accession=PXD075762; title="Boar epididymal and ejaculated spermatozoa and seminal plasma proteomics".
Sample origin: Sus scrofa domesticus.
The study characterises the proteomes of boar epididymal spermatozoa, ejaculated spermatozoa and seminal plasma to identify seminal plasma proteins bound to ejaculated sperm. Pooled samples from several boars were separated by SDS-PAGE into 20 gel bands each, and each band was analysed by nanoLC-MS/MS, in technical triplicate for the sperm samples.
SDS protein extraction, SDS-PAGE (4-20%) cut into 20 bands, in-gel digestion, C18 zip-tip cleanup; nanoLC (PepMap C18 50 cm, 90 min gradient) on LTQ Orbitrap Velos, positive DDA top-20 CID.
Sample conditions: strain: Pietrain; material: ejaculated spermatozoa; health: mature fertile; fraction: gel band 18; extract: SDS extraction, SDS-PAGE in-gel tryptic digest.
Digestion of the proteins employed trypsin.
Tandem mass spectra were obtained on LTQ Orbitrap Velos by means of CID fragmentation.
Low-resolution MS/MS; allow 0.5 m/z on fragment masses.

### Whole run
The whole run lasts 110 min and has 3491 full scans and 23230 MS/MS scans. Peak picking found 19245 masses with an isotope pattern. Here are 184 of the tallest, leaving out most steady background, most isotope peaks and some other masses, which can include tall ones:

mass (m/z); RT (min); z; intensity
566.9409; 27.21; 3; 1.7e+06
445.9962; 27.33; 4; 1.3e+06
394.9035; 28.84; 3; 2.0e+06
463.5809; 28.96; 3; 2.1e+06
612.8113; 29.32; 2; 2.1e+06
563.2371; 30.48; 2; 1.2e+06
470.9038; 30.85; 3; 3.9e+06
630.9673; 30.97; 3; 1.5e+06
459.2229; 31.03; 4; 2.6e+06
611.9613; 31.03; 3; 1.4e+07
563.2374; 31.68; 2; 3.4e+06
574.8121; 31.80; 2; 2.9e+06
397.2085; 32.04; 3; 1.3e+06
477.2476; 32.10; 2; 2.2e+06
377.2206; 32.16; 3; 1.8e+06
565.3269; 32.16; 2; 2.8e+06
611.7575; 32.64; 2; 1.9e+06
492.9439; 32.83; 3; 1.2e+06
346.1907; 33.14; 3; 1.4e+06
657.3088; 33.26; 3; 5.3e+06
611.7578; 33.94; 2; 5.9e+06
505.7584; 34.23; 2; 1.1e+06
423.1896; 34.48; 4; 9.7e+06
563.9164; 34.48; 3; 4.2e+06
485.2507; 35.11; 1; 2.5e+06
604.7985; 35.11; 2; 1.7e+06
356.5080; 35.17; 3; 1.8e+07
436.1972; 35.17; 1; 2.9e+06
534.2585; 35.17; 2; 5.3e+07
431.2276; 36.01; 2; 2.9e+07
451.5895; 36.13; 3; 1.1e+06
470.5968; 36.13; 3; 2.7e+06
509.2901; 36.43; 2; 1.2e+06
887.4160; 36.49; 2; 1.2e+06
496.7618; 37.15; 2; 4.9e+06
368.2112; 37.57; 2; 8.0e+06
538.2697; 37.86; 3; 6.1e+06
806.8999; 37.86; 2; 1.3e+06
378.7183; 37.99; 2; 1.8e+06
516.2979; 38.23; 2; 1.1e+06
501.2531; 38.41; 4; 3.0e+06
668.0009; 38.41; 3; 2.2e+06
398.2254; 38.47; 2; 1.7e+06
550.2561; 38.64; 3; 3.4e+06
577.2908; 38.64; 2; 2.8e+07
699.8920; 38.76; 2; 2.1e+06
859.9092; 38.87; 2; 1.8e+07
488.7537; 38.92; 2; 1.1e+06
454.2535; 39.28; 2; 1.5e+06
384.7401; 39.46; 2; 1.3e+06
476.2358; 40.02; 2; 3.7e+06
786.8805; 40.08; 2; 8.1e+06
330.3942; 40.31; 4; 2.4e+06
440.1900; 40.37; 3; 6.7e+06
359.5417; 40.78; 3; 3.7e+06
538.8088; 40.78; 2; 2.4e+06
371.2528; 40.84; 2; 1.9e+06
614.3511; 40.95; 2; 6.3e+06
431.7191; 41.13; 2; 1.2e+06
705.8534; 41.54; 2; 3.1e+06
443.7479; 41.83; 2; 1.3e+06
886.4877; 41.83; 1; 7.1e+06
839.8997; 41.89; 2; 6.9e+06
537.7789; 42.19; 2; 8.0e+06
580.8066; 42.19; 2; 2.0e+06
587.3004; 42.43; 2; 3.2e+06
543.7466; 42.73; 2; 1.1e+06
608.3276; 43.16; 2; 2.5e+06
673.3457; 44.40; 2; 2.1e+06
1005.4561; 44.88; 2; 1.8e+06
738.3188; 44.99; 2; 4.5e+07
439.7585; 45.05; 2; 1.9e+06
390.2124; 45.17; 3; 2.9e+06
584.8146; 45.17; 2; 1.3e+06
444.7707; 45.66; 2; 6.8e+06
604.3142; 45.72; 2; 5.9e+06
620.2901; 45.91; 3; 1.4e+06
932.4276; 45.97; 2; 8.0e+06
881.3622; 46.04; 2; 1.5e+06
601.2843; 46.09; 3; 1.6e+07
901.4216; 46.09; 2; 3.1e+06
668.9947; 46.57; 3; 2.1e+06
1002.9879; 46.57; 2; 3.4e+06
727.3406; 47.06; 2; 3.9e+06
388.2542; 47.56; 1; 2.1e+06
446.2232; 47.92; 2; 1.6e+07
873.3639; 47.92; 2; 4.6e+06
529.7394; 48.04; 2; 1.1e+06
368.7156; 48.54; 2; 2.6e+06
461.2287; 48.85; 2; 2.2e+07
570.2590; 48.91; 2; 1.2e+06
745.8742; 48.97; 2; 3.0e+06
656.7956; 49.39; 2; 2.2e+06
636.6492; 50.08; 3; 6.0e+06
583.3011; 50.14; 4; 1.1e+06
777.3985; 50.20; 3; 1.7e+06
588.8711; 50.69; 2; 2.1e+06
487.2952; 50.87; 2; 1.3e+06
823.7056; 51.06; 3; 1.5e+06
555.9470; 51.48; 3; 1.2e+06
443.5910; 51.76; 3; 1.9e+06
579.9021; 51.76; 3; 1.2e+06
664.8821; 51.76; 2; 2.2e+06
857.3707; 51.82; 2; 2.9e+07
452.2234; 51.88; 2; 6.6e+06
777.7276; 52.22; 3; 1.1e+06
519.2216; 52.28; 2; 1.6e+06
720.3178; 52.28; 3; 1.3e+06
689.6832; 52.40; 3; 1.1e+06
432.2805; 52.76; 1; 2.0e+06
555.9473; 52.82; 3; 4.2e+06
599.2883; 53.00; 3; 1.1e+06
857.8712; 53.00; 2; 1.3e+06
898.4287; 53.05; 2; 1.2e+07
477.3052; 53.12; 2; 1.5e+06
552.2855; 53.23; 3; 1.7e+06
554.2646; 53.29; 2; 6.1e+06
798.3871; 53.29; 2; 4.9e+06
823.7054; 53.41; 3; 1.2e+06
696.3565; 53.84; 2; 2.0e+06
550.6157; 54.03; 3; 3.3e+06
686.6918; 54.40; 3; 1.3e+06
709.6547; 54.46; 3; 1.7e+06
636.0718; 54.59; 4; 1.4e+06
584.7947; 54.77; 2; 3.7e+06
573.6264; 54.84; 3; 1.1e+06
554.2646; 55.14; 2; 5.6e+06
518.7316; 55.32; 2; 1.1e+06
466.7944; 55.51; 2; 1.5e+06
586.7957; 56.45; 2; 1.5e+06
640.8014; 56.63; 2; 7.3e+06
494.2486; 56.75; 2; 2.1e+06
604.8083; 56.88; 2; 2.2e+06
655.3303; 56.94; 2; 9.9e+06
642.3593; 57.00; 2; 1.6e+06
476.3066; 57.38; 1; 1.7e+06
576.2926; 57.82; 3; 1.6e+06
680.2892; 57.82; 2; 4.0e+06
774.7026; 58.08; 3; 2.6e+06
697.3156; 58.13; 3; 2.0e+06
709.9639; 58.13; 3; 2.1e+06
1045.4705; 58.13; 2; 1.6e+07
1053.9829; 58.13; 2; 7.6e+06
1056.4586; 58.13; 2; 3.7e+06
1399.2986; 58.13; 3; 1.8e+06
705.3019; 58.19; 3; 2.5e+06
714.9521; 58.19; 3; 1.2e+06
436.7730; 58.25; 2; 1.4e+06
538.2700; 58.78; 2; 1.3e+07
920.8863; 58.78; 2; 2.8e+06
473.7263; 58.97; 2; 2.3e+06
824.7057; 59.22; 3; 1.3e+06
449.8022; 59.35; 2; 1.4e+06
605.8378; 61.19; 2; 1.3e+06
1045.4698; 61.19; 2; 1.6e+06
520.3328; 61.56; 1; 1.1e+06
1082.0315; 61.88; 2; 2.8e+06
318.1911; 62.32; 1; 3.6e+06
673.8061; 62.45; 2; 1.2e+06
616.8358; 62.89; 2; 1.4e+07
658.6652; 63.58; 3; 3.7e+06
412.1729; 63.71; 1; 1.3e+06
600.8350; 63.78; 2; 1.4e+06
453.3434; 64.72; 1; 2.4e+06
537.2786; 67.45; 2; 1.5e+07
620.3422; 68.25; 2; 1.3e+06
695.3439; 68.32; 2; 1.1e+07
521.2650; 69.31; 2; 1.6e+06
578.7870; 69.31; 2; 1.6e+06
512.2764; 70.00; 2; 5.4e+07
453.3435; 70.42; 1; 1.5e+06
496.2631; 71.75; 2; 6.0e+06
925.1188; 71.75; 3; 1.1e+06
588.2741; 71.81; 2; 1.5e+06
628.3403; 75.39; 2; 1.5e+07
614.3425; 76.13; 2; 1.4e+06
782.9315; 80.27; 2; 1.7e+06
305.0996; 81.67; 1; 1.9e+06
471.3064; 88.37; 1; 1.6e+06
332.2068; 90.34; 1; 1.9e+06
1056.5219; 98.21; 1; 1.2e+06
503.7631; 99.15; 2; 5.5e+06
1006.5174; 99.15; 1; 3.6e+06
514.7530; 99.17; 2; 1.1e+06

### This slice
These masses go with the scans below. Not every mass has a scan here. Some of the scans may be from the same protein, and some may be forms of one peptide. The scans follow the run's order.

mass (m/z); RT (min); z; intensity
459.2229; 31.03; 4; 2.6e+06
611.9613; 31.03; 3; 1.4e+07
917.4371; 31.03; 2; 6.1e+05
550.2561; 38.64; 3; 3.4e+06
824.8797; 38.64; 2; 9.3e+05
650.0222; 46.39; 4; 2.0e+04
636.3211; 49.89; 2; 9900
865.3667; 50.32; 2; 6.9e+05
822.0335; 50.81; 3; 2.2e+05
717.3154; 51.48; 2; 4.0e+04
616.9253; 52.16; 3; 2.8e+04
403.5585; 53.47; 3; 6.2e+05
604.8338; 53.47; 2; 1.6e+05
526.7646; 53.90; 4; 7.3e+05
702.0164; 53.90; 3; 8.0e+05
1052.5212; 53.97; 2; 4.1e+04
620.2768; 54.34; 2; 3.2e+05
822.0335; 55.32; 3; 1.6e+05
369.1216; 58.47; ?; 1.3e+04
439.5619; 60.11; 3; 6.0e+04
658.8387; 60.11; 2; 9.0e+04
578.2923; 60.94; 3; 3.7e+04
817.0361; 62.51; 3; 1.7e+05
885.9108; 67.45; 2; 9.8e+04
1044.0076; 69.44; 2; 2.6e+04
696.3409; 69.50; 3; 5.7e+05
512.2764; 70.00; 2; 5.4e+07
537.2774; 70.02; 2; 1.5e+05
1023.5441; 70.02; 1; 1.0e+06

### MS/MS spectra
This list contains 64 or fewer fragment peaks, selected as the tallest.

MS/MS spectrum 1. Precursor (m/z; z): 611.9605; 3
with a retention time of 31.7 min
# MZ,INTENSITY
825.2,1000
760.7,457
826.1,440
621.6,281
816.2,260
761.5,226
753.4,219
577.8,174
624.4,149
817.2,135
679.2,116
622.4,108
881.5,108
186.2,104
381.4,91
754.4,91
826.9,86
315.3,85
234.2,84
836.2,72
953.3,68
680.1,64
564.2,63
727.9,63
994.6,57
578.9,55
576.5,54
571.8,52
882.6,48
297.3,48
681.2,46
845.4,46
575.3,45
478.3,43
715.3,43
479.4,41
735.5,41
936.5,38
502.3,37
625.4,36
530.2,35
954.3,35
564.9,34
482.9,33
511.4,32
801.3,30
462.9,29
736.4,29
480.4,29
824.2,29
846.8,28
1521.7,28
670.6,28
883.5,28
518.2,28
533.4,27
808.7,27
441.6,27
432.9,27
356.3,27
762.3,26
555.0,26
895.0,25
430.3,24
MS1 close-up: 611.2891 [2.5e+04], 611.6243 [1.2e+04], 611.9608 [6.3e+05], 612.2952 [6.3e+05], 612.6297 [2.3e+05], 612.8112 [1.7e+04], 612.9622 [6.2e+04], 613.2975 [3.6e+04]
First choice: GKEYDSC(+57.02)IKEGSVFSK (99%)
From: Seminal plasma protein pB1 (P80964)
Identified fragments: {"b2": 186.2, "y2": 234.2, "b3": 315.3, "y3": 381.4, "y8^2": 441.6, "b4": 478.3, "b5-H2O": 575.3, "y10^2": 577.8, "y11^2": 621.6, "y6": 624.4, "y12^2": 679.2, "y7": 753.4, "y7 M+1": 754.4, "y13^2": 760.7, "y14^2": 825.2, "y8": 881.5, "y8 M+1": 882.6, "y9": 994.6}

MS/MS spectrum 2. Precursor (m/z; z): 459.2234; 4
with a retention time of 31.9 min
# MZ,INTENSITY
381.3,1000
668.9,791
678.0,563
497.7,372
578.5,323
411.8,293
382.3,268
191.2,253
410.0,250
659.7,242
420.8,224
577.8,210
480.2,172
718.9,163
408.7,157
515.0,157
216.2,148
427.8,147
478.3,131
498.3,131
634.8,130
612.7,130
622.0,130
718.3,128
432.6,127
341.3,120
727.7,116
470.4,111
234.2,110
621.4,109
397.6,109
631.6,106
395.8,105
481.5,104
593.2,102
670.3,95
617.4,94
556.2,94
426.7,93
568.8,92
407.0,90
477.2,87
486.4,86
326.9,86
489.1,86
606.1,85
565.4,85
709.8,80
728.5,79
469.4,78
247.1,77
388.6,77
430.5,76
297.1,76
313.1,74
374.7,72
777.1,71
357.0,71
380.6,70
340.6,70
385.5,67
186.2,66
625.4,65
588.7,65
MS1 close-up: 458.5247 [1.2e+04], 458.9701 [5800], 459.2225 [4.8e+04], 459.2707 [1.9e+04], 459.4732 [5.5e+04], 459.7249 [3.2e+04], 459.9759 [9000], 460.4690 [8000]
Same neutral mass as scan 1, at another charge and at about the same time. The peaks in common include scan 1's b2, b4, y2, y3, y10^2 and y11^2.
First choice: GKEYDSC(+57.02)IKEGSVFSK (99%)
From: Seminal plasma protein pB1 (P80964)
Identified fragments: {"b2": 186.2, "y2-H2O": 216.2, "y2": 234.2, "y3": 381.3, "y3 M+1": 382.3, "b7^2": 420.8, "b8^2": 477.2, "b4": 478.3, "y4": 480.2, "y9^2": 497.7, "y10^2": 577.8, "b5 or y15^3": 593.2, "b10^2": 606.1, "y11^2": 621.4, "b11-H2O^2": 625.4, "b12-H2O^2": 668.9, "b12^2": 678.0}

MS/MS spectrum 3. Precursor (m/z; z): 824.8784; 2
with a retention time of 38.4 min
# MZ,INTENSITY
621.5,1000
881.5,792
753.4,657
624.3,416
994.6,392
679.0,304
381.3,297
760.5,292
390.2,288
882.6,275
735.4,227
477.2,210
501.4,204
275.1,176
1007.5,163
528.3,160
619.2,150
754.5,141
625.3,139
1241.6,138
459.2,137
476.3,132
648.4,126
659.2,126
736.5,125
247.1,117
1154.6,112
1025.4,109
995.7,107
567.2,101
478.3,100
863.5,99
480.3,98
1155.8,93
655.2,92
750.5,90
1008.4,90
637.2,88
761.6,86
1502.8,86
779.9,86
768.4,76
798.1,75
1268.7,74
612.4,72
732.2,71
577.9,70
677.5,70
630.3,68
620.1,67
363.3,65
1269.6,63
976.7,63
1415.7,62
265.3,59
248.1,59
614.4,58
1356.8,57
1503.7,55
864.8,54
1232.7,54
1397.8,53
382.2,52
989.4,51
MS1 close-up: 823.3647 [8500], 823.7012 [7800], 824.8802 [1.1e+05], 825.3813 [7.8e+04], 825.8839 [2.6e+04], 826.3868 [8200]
Against scan 1, the neutral mass is about 185.12 Da lighter. The peaks in common include that scan's y6, y7, y8, y9, y10^2, y11^2, y12^2 and y13^2.
First choice: EYDSC(+57.02)IKEGSVFSK (99%)
From: Seminal plasma protein pB1 (P80964)
Identified fragments: {"a2": 265.3, "b2-H2O": 275.1, "y3-H2O": 363.3, "y3": 381.3, "y3 M+1": 382.2, "b3-H2O": 390.2, "b4-H2O": 477.2, "y4": 480.3, "y5": 567.2, "y10^2": 577.9, "y11-H2O^2": 612.4, "y11^2": 621.5, "y6": 624.3, "y6 M+1": 625.3, "b5-H2O": 637.2, "b5": 655.2, "y12^2": 679.0, "y7-H2O": 735.4, "y7-H2O M+1": 736.5, "y7": 753.4, "y7 M+1": 754.5, "y13^2": 760.5, "b6": 768.4, "y8-H2O": 863.5, "y8": 881.5, "y8 M+1": 882.6, "y9-H2O": 976.7, "y9": 994.6, "y9 M+1": 995.7, "b8-H2O": 1007.5, "b8": 1025.4, "y10": 1154.6, "y10 M+1": 1155.8, "y11": 1241.6, "b11": 1268.7, "b11 M+1": 1269.6, "y12": 1356.8, "b12-H2O": 1397.8, "b12": 1415.7, "b13 or y13-NH3": 1502.8}

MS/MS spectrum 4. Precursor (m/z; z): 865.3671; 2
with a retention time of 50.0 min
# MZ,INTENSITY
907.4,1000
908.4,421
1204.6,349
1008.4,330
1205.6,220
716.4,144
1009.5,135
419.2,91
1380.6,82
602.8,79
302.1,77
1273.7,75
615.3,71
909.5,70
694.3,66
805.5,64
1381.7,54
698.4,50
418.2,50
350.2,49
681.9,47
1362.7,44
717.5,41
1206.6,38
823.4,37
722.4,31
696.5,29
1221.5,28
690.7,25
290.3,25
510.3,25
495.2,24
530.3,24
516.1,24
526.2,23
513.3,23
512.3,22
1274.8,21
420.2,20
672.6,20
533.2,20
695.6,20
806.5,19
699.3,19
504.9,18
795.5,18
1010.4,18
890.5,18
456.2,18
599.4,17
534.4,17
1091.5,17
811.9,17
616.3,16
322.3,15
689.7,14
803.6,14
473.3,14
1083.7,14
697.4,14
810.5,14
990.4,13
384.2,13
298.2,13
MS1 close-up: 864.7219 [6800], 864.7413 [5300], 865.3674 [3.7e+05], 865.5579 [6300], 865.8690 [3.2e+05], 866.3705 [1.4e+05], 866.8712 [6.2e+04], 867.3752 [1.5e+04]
First choice: YWC(+57.02)P(+15.99)VTPNYDQDR (40%); alternatively YW(+15.99)C(+57.02)PVTPNYDQDR (30%)
From: Seminal plasma protein pB1 (P80964), if the peptide is right
Identified fragments (best match): {"y2": 290.3, "b2": 350.2, "y3": 418.2, "b3": 510.3, "y11-H2O^2": 681.9, "a5": 694.3, "b5": 722.4, "b6-H2O": 805.5, "b6-H2O M+1": 806.5, "b6": 823.4, "y7": 907.4, "y7 M+1": 908.4, "y8": 1008.4, "y8 M+1": 1009.5, "y11-H2O": 1362.7, "y11": 1380.6, "y11 M+1": 1381.7}

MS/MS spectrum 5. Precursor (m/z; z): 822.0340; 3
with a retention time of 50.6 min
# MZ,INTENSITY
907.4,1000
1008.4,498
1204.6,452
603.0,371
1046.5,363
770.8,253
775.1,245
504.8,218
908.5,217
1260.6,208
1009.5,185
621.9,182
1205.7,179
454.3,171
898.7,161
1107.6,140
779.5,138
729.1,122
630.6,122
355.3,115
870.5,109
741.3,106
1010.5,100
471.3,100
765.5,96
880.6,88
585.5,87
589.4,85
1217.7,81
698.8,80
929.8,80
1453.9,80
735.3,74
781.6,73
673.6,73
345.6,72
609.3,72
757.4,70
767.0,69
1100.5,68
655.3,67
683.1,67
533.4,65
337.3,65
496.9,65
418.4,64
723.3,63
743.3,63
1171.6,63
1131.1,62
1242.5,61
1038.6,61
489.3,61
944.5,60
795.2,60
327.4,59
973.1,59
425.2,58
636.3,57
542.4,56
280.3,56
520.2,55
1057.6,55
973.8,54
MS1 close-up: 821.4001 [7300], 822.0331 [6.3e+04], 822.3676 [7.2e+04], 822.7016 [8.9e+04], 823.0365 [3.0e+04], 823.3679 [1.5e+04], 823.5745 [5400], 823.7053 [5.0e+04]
First choice: EGSVFSKYW(+15.99)C(+57.02)PVTPNYDQDR (90%)
From: Seminal plasma protein pB1 (P80964)
Identified fragments: {"y3": 418.4, "y7^2": 454.3, "y8^2": 504.8, "b5": 520.2, "y4": 533.4, "b6-H2O": 589.4, "y10^2": 603.0, "b10-H2O^2": 621.9, "b10^2": 630.6, "y11^2": 683.1, "b12^2": 729.1, "b7": 735.3, "y12-H2O^2": 775.1, "b13^2": 779.5, "a8": 870.5, "b8-H2O": 880.6, "b8": 898.7, "y7": 907.4, "y7 M+1": 908.5, "y15^2": 973.1, "y8": 1008.4, "y8 M+1": 1009.5, "y16^2": 1046.5, "b9": 1100.5, "y9": 1107.6, "y10": 1204.6, "y10 M+1": 1205.7, "b10": 1260.6}

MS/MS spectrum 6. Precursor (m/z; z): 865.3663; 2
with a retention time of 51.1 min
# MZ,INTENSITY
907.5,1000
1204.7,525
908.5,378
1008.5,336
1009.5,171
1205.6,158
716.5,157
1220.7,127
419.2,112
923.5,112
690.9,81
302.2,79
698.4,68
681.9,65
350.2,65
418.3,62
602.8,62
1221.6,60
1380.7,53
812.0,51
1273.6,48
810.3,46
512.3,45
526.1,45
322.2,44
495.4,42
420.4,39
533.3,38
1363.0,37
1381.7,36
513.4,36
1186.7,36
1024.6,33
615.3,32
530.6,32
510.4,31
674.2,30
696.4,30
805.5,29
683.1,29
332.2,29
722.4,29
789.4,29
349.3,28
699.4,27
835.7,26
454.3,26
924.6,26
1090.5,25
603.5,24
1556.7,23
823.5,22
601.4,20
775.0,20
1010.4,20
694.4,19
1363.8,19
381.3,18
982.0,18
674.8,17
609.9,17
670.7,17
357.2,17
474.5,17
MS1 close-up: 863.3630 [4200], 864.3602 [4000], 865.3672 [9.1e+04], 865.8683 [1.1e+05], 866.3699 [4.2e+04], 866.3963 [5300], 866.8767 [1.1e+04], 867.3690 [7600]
Against scan 5, the neutral mass is about 734.36 Da lighter. Recurring here: scan 5's y3, y4, y7, y7^2 and y8.
First choice: YWC(+57.02)P(+15.99)VTPNYDQDR (65%); alternatively YW(+15.99)C(+57.02)PVTPNYDQDR (10%)
From: Seminal plasma protein pB1 (P80964), if the peptide is right
Identified fragments (best match): {"a2": 322.2, "b2-H2O": 332.2, "b2": 350.2, "y3": 418.3, "y7^2": 454.3, "b3": 510.4, "y4": 533.3, "y11-H2O^2": 681.9, "y11^2": 690.9, "a5": 694.4, "y5": 696.4, "b5": 722.4, "b6-H2O": 805.5, "y6": 810.3, "b6": 823.5, "y7": 907.5, "y7 M+1": 908.5, "y8": 1008.5, "y8 M+1": 1009.5, "y9-NH3": 1090.5, "y10": 1220.7, "y10 M+1": 1221.6, "y11": 1380.7, "y11 M+1": 1381.7}

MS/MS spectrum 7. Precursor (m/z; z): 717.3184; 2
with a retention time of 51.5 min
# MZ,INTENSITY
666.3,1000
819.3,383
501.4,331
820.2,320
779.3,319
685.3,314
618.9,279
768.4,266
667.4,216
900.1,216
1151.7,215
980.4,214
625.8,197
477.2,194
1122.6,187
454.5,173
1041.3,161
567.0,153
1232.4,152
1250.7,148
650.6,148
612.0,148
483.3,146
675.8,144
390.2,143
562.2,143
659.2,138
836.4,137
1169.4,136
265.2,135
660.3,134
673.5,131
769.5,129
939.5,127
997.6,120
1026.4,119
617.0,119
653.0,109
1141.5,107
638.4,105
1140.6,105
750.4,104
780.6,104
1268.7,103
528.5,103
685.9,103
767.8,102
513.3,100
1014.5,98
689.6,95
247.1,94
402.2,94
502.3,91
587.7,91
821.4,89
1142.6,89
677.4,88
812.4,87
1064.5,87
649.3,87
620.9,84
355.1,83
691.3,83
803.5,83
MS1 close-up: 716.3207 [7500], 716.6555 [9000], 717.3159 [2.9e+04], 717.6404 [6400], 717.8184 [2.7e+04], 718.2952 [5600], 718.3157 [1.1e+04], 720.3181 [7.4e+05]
Against scan 3, this peptide measures about 215.12 Da lighter. Recurring here: scan 3's b6 and b11. Shifted by that mass: that scan's y8 to 666.3 (y6 here), y9 to 779.3 (y7 here), y10 to 939.5 (y8 here), y11 to 1026.4 (y9 here), y12 to 1141.5 (y10 here).
First choice: EYDSC(+57.02)IKEGSVF (99%)
From: Seminal plasma protein pB1 (P80964)
Identified fragments: {"y2-H2O": 247.1, "y2 or a2": 265.2, "b3-H2O or y7^2": 390.2, "b4-H2O": 477.2, "y6-NH3": 649.3, "y11^2": 653.0, "y6": 666.3, "y6 M+1": 667.4, "b6": 768.4, "b6 M+1": 769.5, "y7": 779.3, "y8": 939.5, "y9": 1026.4, "y10": 1141.5, "y10 M+1": 1142.6, "b10": 1169.4, "b11": 1268.7}

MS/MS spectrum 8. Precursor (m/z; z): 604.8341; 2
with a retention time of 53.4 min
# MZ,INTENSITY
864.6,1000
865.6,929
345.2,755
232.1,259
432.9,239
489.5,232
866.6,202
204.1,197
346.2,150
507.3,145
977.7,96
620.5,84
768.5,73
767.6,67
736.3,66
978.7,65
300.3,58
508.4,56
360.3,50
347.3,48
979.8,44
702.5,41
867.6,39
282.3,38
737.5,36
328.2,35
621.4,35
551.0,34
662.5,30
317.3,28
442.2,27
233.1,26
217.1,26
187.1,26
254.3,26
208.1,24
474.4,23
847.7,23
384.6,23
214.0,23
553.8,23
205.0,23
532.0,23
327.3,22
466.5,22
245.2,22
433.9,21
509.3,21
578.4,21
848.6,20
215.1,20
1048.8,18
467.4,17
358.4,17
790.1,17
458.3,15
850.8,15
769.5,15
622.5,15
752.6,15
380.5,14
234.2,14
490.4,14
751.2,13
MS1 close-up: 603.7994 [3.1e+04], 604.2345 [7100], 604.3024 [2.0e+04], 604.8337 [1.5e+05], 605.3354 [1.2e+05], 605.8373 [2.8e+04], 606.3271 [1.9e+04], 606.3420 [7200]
First choice: C(+57.02)ALPFIFRGK (99%)
From: Seminal plasma protein pB1 (P80964)
Identified fragments: {"y2-NH3": 187.1, "a2 or y2": 204.1, "b2": 232.1, "a3": 317.3, "b3-H2O": 327.3, "b3": 345.2, "y3": 360.3, "y7^2": 432.9, "b4": 442.2, "y8^2": 489.5, "y4": 507.3, "y4 M+1": 508.4, "y5": 620.5, "y5 M+1": 621.4, "b6": 702.5, "y6": 767.6, "y7-NH3": 847.7, "y7": 864.6, "y8": 977.7, "y8 M+1": 978.7}

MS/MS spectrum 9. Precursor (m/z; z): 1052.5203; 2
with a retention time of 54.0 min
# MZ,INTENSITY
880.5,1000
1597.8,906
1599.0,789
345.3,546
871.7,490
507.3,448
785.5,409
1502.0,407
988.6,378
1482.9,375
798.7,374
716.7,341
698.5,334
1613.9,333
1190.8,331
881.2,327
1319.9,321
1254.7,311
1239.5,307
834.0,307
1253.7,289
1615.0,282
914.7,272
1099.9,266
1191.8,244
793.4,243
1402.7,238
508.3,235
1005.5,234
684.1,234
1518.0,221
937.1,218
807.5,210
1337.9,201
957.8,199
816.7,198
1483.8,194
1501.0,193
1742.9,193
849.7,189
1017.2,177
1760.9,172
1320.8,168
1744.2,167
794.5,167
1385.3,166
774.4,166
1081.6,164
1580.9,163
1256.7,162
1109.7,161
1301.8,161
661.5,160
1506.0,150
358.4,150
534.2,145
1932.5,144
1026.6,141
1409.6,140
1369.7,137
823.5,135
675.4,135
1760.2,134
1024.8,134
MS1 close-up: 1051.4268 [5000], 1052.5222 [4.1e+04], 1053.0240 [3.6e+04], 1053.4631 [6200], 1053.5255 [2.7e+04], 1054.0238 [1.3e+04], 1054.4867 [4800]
Relative to scan 8, this peptide measures about 895.37 Da heavier. The peaks in common include scan 8's b3. Shifted by that mass, divided by the ion's charge: that scan's b6 to 1597.8 (b13 here), y4 to 1402.7 (y11 here), y7 to 1760.2 (y14 here), y7^2 to 880.5 (y14^2 here), y8^2 to 937.1 (y15^2 here).
First choice: C(+57.02)ALPFIFRGKEYDSC(+57.02)IK (99%)
From: Seminal plasma protein pB1 (P80964)
Identified fragments: {"b3": 345.3, "y4": 507.3, "y6": 785.5, "b7": 849.7, "y14^2": 880.5, "y7": 914.7, "y15^2": 937.1, "b8-NH3": 988.6, "b8": 1005.5, "y9-H2O": 1081.6, "y9": 1099.9, "b10": 1190.8, "b10 M+1": 1191.8, "b11-H2O": 1301.8, "b11": 1319.9, "b11 M+1": 1320.8, "y11": 1402.7, "b12": 1482.9, "b12 M+1": 1483.8, "b13-NH3": 1580.9, "b13": 1597.8, "b13 M+1": 1599.0, "y14-NH3": 1742.9, "y14": 1760.2}

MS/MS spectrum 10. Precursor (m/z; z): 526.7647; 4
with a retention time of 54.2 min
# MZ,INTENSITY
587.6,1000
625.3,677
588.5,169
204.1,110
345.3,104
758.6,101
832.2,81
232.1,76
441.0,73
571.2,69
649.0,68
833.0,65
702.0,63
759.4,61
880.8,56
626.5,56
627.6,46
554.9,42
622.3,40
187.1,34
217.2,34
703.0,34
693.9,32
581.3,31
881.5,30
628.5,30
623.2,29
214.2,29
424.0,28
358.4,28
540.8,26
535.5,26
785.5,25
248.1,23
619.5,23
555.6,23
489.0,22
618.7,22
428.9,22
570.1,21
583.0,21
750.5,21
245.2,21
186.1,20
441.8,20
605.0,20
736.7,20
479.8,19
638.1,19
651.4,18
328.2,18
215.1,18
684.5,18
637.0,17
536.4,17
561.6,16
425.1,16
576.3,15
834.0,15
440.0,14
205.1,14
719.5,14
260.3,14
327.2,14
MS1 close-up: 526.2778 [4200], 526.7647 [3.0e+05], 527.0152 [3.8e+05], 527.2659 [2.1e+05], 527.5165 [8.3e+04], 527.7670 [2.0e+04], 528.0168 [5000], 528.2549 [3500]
First choice: C(+57.02)ALPFIFRGKEYDSC(+57.02)IK (99%)
From: Seminal plasma protein pB1 (P80964)
Identified fragments: {"a2": 204.1, "b2-H2O": 214.2, "b2": 232.1, "b3": 345.3, "y14^3": 587.6, "y5": 622.3, "y15^3": 625.3, "y11^2": 702.0, "y12^2": 758.6, "y6": 785.5, "y13^2": 832.2}

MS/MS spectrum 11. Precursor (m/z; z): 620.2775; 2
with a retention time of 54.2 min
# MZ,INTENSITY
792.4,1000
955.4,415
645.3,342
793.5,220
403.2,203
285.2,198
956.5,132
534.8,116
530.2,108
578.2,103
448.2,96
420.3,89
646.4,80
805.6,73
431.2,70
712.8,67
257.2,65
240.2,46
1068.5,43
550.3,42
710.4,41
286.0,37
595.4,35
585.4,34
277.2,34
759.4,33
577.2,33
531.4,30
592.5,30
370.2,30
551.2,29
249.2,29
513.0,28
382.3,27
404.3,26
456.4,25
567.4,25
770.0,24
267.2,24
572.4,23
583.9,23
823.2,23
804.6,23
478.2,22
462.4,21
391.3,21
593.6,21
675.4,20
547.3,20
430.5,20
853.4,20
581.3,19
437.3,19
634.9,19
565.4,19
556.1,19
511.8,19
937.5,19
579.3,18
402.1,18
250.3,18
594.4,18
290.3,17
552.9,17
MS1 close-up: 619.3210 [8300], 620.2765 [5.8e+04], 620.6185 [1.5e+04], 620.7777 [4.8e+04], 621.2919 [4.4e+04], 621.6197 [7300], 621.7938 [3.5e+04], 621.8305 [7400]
First choice: GNLYFDC(+57.02)TLH (99%)
From: Seminal plasma protein pB1 (P80964)
Identified fragments: {"a3": 257.2, "b3-H2O": 267.2, "b3": 285.2, "y3": 370.2, "a4": 420.3, "b4-NH3": 431.2, "b4": 448.2, "y7^2": 478.2, "y4": 530.2, "y4 M+1": 531.4, "y8^2": 534.8, "b5-H2O": 577.2, "b5-NH3": 578.2, "b5-NH3 M+1": 579.3, "b5": 595.4, "y5": 645.3, "y5 M+1": 646.4, "b6": 710.4, "y6": 792.4, "y6 M+1": 793.5, "b7-NH3": 853.4, "y7": 955.4, "y7 M+1": 956.5, "y8": 1068.5}

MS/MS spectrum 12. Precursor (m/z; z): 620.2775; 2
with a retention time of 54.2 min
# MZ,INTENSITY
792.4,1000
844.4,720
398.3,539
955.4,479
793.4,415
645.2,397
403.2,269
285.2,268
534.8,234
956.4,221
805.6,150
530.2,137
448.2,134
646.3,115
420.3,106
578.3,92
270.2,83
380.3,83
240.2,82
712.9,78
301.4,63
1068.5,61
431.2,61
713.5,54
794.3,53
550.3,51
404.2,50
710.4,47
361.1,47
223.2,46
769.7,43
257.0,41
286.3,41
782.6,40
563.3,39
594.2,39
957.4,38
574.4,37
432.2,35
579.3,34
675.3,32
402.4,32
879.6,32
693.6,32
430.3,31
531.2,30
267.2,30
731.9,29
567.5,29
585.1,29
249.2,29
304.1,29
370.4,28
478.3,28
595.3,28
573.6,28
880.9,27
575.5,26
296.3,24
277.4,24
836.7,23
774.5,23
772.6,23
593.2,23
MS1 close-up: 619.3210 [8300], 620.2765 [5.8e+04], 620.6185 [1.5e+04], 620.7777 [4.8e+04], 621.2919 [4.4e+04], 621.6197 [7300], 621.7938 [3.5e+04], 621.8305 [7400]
Same precursor as scan 11 and at about the same time. Recurring here: that scan's b6, y4, y5, y6, y7, y7^2, y8 and y8^2.
First choice: GNLYFDC(+57.02)TLH (98%)
From: Seminal plasma protein pB1 (P80964)
Identified fragments: {"b3-H2O": 267.2, "b3": 285.2, "a4": 420.3, "b4-H2O": 430.3, "b4-NH3": 431.2, "b4": 448.2, "y7^2": 478.3, "y4": 530.2, "y4 M+1": 531.2, "y8^2": 534.8, "b5-NH3": 578.3, "b5-NH3 M+1": 579.3, "y5": 645.2, "y5 M+1": 646.3, "b6": 710.4, "y6": 792.4, "y6 M+1": 793.4, "y7": 955.4, "y7 M+1": 956.4, "y8": 1068.5}

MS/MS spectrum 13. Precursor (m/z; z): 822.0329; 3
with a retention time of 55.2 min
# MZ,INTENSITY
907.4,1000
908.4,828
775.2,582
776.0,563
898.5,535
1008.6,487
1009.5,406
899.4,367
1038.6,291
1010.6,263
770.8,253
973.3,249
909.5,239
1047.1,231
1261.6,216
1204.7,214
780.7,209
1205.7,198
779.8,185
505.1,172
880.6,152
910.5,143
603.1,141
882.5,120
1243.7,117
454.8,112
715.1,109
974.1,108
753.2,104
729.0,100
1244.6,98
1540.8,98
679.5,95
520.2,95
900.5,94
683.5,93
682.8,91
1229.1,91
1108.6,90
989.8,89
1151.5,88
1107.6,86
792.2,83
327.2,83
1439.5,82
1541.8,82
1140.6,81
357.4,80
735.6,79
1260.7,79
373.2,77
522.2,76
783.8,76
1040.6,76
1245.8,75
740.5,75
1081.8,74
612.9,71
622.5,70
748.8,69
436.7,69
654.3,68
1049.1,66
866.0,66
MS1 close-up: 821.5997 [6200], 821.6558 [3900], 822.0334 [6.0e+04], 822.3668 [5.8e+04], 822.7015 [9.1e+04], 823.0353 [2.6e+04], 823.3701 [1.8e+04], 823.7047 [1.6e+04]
First choice: EGSVFSKYW(+15.99)C(+57.02)PVTPNYDQDR (40%)
From: Seminal plasma protein pB1 (P80964), if the peptide is right
Identified fragments: {"b4": 373.2, "y8^2": 505.1, "b5": 520.2, "y10^2": 603.1, "b11^2": 679.5, "y11^2": 682.8, "b12^2": 729.0, "b7": 735.6, "y12-H2O^2": 775.2, "b13^2": 779.8, "y12^2": 783.8, "b8": 898.5, "b8 M+1": 899.4, "y7": 907.4, "y15^2": 973.3, "y8": 1008.6, "y9": 1107.6, "y10": 1204.7, "y10 M+1": 1205.7, "b10": 1260.7}

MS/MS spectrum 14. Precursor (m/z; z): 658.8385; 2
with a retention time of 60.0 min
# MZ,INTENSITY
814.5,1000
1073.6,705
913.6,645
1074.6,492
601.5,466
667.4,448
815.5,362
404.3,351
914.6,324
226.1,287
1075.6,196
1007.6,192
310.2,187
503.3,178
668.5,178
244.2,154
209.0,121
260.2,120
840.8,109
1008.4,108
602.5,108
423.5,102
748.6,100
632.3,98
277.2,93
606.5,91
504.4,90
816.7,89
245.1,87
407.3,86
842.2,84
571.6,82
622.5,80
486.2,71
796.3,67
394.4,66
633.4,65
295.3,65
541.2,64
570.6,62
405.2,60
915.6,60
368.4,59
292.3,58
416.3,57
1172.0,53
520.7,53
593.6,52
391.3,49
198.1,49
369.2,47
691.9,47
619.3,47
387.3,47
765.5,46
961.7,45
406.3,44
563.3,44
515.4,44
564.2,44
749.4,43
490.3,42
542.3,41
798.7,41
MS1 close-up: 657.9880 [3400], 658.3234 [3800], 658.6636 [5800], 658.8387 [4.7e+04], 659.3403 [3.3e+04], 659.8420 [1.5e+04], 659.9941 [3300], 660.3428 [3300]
First choice: DKC(+57.02)VFPFIYK (99%)
From: Seminal plasma protein pB1 (P80964)
Identified fragments: {"b2-H2O": 226.1, "b2": 244.2, "y2-H2O": 292.3, "y2": 310.2, "b3-NH3": 387.3, "b3": 404.3, "y3": 423.5, "b4-NH3": 486.2, "b4": 503.3, "y9^2": 601.5, "b5-H2O": 632.3, "y5": 667.4, "y5 M+1": 668.5, "y6": 814.5, "y6 M+1": 815.5, "y7": 913.6, "y7 M+1": 914.6, "b8": 1007.6, "b8 M+1": 1008.4, "y8": 1073.6, "y8 M+1": 1074.6}

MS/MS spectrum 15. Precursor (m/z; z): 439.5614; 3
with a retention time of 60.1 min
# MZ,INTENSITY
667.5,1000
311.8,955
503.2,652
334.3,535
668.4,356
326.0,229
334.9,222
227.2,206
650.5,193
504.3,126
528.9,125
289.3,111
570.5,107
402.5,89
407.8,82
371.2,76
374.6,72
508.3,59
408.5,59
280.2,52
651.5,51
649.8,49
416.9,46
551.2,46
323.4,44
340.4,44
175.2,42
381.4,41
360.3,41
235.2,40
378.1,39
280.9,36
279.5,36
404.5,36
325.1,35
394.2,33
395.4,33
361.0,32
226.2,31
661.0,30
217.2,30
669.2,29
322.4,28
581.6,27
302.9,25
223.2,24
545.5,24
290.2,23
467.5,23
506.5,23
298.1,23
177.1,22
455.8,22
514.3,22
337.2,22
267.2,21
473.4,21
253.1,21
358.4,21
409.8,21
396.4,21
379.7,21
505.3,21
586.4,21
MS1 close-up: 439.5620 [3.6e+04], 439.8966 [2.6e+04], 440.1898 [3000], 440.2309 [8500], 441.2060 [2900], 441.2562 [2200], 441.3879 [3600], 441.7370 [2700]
First choice: DKC(+57.02)VFPFIYK (95%)
From: Seminal plasma protein pB1 (P80964)
Identified fragments: {"b2-NH3": 227.2, "b5^2": 326.0, "y5^2": 334.3, "y6^2": 407.8, "b4": 503.2, "y4": 570.5, "b5 or y5-NH3": 650.5, "y5": 667.5, "y5 M+1": 668.4}

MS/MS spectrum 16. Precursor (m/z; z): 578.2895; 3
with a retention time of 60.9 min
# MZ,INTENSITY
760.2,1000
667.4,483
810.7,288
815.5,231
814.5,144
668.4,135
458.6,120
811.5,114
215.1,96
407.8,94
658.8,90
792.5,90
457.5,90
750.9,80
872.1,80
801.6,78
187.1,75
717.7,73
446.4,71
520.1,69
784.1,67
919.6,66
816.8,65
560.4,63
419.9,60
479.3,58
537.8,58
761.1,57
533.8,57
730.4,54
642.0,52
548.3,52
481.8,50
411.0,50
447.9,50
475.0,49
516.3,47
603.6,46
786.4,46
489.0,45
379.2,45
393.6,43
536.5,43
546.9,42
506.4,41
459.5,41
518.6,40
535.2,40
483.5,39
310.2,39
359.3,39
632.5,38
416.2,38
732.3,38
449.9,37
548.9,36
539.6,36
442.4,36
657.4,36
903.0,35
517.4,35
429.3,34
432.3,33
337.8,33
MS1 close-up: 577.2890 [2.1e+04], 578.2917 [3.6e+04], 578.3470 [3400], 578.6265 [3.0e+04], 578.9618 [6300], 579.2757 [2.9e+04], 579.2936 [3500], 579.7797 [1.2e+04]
Against scan 14, the neutral mass is about 416.18 Da heavier. The peaks in common include scan 14's y2, y5 and y6.
First choice: ITSDDKC(+57.02)VFPFIYK (99%)
From: Seminal plasma protein pB1 (P80964)
Identified fragments: {"b2": 215.1, "y2": 310.2, "y6^2": 407.8, "y7^2": 457.5, "y10^2": 658.8, "y5": 667.4, "y5 M+1": 668.4, "y12-H2O^2": 750.9, "y12^2": 760.2, "y13^2": 810.7, "y6": 814.5}

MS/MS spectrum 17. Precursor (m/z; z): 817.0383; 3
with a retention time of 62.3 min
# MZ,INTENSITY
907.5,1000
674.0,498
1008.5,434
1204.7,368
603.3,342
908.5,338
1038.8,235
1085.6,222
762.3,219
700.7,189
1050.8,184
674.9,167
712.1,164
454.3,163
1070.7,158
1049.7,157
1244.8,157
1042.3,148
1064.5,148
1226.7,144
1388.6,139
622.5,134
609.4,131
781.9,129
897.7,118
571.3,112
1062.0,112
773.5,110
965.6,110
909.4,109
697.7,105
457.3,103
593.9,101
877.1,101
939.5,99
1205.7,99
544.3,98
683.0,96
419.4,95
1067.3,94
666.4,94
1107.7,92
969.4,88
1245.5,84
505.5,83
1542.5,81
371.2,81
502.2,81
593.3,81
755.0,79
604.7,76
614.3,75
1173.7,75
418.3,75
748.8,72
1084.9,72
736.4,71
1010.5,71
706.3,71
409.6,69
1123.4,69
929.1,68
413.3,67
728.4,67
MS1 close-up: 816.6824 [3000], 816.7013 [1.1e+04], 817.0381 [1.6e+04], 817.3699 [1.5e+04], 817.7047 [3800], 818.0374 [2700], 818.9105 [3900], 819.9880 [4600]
First choice: EGSVFSKYWC(+57.02)PVTPNYDQDR picked at isotope +1 (90%)
From: Seminal plasma protein pB1 (P80964)
Identified fragments: {"y3": 418.3, "y7^2": 454.3, "b5-H2O": 502.2, "y10-H2O^2": 593.9, "y11-H2O^2": 674.0, "y11^2": 683.0, "b12-H2O^2": 712.1, "y18^3": 755.0, "b15^2": 877.1, "y7": 907.5, "y7 M+1": 908.5, "y8": 1008.5, "y16^2": 1038.8, "y9": 1107.7, "y10": 1204.7, "y10 M+1": 1205.7, "b10": 1244.8}

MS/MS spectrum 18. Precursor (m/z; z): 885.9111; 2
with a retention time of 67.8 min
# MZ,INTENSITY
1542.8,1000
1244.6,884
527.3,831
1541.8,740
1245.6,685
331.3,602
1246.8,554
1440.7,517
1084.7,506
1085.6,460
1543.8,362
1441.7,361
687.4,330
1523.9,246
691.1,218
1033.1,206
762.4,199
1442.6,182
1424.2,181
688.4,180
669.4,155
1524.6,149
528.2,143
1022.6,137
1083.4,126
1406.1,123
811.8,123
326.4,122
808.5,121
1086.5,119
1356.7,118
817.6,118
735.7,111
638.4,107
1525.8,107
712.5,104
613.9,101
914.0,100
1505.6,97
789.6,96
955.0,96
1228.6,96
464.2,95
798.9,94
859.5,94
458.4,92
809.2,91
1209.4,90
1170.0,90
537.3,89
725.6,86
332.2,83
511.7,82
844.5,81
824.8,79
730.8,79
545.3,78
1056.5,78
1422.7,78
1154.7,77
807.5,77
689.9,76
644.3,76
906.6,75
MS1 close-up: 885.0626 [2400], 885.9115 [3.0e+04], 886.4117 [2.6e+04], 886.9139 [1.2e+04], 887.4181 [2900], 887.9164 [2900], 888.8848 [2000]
First choice: EGSVFSKYWC(+57.02)PVTPN (60%)
From: Seminal plasma protein pB1 (P80964), if the peptide is right
Identified fragments: {"y3": 331.3, "y5": 527.3, "y5 M+1": 528.2, "y6-H2O": 669.4, "y6": 687.4, "y6 M+1": 688.4, "y11-H2O^2": 691.1, "a9": 1056.5, "b9": 1084.7, "b10": 1244.6, "b10 M+1": 1245.6, "b12-H2O": 1422.7, "b12": 1440.7, "b12 M+1": 1441.7, "b13": 1541.8}

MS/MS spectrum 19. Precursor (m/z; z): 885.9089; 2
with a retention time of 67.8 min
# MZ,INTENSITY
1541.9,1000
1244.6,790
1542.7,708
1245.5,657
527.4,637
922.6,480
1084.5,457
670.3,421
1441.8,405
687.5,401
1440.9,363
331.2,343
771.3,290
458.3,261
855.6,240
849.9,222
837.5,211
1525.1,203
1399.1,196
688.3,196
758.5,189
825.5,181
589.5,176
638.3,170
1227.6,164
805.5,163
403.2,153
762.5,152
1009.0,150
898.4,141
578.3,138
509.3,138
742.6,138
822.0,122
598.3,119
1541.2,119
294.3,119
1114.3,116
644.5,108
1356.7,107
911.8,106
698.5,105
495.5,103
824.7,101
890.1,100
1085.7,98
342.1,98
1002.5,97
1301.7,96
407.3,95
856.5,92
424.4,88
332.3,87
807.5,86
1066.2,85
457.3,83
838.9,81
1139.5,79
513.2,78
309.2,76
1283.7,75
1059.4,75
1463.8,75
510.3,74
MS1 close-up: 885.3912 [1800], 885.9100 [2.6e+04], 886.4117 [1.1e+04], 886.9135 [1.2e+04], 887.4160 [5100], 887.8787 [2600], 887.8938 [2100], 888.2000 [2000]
First choice: EGSVFSKYWC(+57.02)PVTPN (85%)
From: Seminal plasma protein pB1 (P80964)
Identified fragments: {"y3": 331.2, "y5-H2O": 509.3, "y5": 527.4, "b6-H2O": 589.5, "y6": 687.5, "y6 M+1": 688.3, "b8": 898.4, "b9": 1084.5, "b9 M+1": 1085.7, "b10-NH3": 1227.6, "b10": 1244.6, "b10 M+1": 1245.5, "b12": 1440.9, "b12 M+1": 1441.8, "b13": 1541.9, "b13 M+1": 1542.7}

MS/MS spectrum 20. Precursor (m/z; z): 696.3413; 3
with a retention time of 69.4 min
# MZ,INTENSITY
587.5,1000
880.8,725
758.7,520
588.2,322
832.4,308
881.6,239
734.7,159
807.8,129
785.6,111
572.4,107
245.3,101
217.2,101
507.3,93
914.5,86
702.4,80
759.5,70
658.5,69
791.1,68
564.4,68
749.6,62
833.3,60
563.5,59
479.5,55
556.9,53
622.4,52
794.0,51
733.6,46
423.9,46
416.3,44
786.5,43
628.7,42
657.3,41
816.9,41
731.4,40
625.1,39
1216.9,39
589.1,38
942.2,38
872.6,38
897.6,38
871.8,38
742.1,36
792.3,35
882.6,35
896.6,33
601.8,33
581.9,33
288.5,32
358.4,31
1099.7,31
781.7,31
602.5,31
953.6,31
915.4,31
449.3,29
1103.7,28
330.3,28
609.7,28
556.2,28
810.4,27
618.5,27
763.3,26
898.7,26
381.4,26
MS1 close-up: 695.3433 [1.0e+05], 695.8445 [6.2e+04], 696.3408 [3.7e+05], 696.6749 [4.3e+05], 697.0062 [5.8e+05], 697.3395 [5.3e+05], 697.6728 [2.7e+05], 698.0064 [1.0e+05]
Relative to scan 9, the neutral mass is about 17.02 Da lighter. Shared peaks include scan 9's y4, y6, y7, y9 and y14^2.
First choice: C(+39.99)ALPFIFRGKEYDSC(+57.02)IK (70%)
From: Seminal plasma protein pB1 (P80964), if the peptide is right
Identified fragments: {"y4-H2O^2": 245.3, "y4": 507.3, "b5": 572.4, "b10^2": 587.5, "y5": 622.4, "b12^2": 733.6, "y12^2": 758.7, "y6": 785.6, "y6 M+1": 786.5, "b13^2": 791.1, "y13^2": 832.4, "y14^2": 880.8, "y7-H2O": 896.6, "y7": 914.5, "y7 M+1": 915.4, "y9": 1099.7}

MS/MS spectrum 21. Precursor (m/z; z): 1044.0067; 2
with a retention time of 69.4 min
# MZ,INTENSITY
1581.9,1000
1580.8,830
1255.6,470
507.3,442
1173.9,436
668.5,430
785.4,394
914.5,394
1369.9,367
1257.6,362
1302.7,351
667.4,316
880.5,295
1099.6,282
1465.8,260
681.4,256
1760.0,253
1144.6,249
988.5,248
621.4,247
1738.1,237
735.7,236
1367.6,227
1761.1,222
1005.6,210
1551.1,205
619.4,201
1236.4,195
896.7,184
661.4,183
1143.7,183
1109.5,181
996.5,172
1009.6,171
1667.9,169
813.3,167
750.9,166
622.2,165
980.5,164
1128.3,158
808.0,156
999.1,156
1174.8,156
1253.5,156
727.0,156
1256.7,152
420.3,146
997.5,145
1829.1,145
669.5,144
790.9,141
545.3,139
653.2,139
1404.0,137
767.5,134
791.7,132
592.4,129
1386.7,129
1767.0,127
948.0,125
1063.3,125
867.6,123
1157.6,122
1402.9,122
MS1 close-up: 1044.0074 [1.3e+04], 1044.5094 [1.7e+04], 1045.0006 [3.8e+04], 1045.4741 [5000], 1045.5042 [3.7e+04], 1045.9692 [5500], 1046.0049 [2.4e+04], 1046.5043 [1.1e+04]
Compared with scan 9, this peptide measures about 17.03 Da lighter. Recurring here: scan 9's y4, y6, y7, y9, y14 and y14^2. Moved by the same mass: scan 9's b8 to 988.5, b10 to 1173.9, b11 to 1302.7, b12 to 1465.8, b13 to 1580.8.
First choice: C(+39.99)ALPFIFRGKEYDSC(+57.02)IK (70%)
From: Seminal plasma protein pB1 (P80964), if the peptide is right
Identified fragments: {"y3": 420.3, "y4": 507.3, "b6-H2O": 667.4, "y6": 785.4, "y14^2": 880.5, "y7": 914.5, "b8": 988.5, "y9": 1099.6, "b10": 1173.9, "b10 M+1": 1174.8, "y10": 1255.6, "y10 M+1": 1256.7, "b11": 1302.7, "b12": 1465.8, "b13": 1580.8, "b13 M+1": 1581.9, "b14": 1667.9, "y14": 1760.0, "y14 M+1": 1761.1}

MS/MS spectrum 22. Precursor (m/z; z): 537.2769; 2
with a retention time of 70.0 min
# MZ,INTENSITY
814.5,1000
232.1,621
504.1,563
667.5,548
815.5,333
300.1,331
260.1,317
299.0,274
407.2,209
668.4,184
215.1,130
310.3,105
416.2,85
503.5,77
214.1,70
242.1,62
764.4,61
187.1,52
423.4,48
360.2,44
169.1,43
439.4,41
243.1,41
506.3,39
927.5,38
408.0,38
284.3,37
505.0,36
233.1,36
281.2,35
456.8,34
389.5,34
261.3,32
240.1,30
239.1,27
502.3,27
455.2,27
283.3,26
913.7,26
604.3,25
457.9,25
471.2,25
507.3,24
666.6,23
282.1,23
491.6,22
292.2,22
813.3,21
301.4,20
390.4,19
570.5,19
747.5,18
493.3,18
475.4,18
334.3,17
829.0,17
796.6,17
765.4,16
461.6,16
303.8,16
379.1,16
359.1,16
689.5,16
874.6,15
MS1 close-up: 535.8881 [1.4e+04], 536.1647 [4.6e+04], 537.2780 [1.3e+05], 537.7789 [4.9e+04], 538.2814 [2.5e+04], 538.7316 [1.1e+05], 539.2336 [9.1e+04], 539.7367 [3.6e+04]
Relative to scan 14, the neutral mass is about 243.12 Da lighter. Recurring here: scan 14's y2, y3, y5 and y6. Shifted by that mass: scan 14's b4 to 260.1 (b2 here), b8 to 764.4 (b6 here).
First choice: C(+57.02)VFPFIYK (99%)
From: Seminal plasma protein pB1 (P80964)
Identified fragments: {"a2": 232.1, "b2-H2O": 242.1, "b2": 260.1, "y2-H2O": 292.2, "y2": 310.3, "b3": 407.2, "b3 M+1": 408.0, "y3": 423.4, "y5": 667.5, "y5 M+1": 668.4, "b6": 764.4, "b6 M+1": 765.4, "y6": 814.5, "y6 M+1": 815.5, "b7": 927.5}

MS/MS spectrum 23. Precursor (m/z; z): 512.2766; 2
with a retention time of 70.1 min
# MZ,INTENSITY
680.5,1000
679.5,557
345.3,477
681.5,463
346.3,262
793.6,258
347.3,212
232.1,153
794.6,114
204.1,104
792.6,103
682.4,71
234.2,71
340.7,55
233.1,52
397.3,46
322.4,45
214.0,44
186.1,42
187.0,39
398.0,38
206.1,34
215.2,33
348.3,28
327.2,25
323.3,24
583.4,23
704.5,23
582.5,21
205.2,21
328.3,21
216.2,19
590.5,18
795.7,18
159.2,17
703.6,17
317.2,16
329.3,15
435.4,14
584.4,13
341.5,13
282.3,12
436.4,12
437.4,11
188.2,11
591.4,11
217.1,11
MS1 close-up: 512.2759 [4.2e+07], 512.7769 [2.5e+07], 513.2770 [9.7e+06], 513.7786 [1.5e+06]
Relative to scan 8, this peptide measures about 185.12 Da lighter. Recurring here: scan 8's b2 and b3. Moved by the same mass: that scan's y4 to 322.4 (y2 here), y5 to 435.4 (y3 here), y6 to 582.5 (y4 here), y7 to 679.5 (y5 here), y8 to 792.6 (y6 here).
First choice: C(+57.02)ALPFIFR (99%)
From: Seminal plasma protein pB1 (P80964)
Identified fragments: {"a2": 204.1, "b2-H2O": 214.0, "b2": 232.1, "y2": 322.4, "b3-H2O": 327.2, "b3": 345.3, "y3": 435.4, "y4": 582.5, "y5": 679.5, "y6": 792.6}

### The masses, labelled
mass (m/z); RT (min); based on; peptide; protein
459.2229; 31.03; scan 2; GKEYDSC(+57.02)IKEGSVFSK; Seminal plasma protein pB1 (P80964)
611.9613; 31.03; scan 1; GKEYDSC(+57.02)IKEGSVFSK; Seminal plasma protein pB1 (P80964)
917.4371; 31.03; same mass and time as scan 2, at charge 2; GKEYDSC(+57.02)IKEGSVFSK; Seminal plasma protein pB1 (P80964)
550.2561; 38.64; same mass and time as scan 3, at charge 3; EYDSC(+57.02)IKEGSVFSK; Seminal plasma protein pB1 (P80964)
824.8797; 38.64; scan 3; EYDSC(+57.02)IKEGSVFSK; Seminal plasma protein pB1 (P80964)
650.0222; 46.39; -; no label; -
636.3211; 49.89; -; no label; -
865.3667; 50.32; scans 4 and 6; YWC(+57.02)P(+15.99)VTPNYDQDR (uncertain); Seminal plasma protein pB1 (P80964), if the peptide is right
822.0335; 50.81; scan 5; EGSVFSKYW(+15.99)C(+57.02)PVTPNYDQDR; Seminal plasma protein pB1 (P80964)
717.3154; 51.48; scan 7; EYDSC(+57.02)IKEGSVF; Seminal plasma protein pB1 (P80964)
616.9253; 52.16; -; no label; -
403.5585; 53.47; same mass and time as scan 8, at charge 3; C(+57.02)ALPFIFRGK; Seminal plasma protein pB1 (P80964)
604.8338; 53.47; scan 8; C(+57.02)ALPFIFRGK; Seminal plasma protein pB1 (P80964)
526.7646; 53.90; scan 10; C(+57.02)ALPFIFRGKEYDSC(+57.02)IK; Seminal plasma protein pB1 (P80964)
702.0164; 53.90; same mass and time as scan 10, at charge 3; C(+57.02)ALPFIFRGKEYDSC(+57.02)IK; Seminal plasma protein pB1 (P80964)
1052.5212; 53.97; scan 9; C(+57.02)ALPFIFRGKEYDSC(+57.02)IK; Seminal plasma protein pB1 (P80964)
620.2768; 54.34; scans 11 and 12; GNLYFDC(+57.02)TLH; Seminal plasma protein pB1 (P80964)
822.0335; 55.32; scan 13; EGSVFSKYW(+15.99)C(+57.02)PVTPNYDQDR (only a guess); Seminal plasma protein pB1 (P80964), if the peptide is right
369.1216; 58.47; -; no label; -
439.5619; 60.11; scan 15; DKC(+57.02)VFPFIYK; Seminal plasma protein pB1 (P80964)
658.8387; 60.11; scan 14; DKC(+57.02)VFPFIYK; Seminal plasma protein pB1 (P80964)
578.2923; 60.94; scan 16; ITSDDKC(+57.02)VFPFIYK; Seminal plasma protein pB1 (P80964)
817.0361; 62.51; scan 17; EGSVFSKYWC(+57.02)PVTPNYDQDR picked at isotope +1; Seminal plasma protein pB1 (P80964)
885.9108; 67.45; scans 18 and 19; EGSVFSKYWC(+57.02)PVTPN; Seminal plasma protein pB1 (P80964)
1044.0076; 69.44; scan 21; C(+39.99)ALPFIFRGKEYDSC(+57.02)IK (uncertain); Seminal plasma protein pB1 (P80964), if the peptide is right
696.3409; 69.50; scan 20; C(+39.99)ALPFIFRGKEYDSC(+57.02)IK (uncertain); Seminal plasma protein pB1 (P80964), if the peptide is right
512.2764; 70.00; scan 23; C(+57.02)ALPFIFR; Seminal plasma protein pB1 (P80964)
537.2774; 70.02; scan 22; C(+57.02)VFPFIYK; Seminal plasma protein pB1 (P80964)
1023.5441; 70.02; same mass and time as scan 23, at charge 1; C(+57.02)ALPFIFR; Seminal plasma protein pB1 (P80964)

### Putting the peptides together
- Scans 1, 2, 3, 5, 7, 8, 9, 10, 11, 12, 14, 15, 16, 17, 19, 22 and 23: 12 peptides of Seminal plasma protein pB1 (P80964). These scans cover residues 38-61 and 89-125 of its 130 residues. Scans 4, 6, 13, 18, 20 and 21 may belong here too.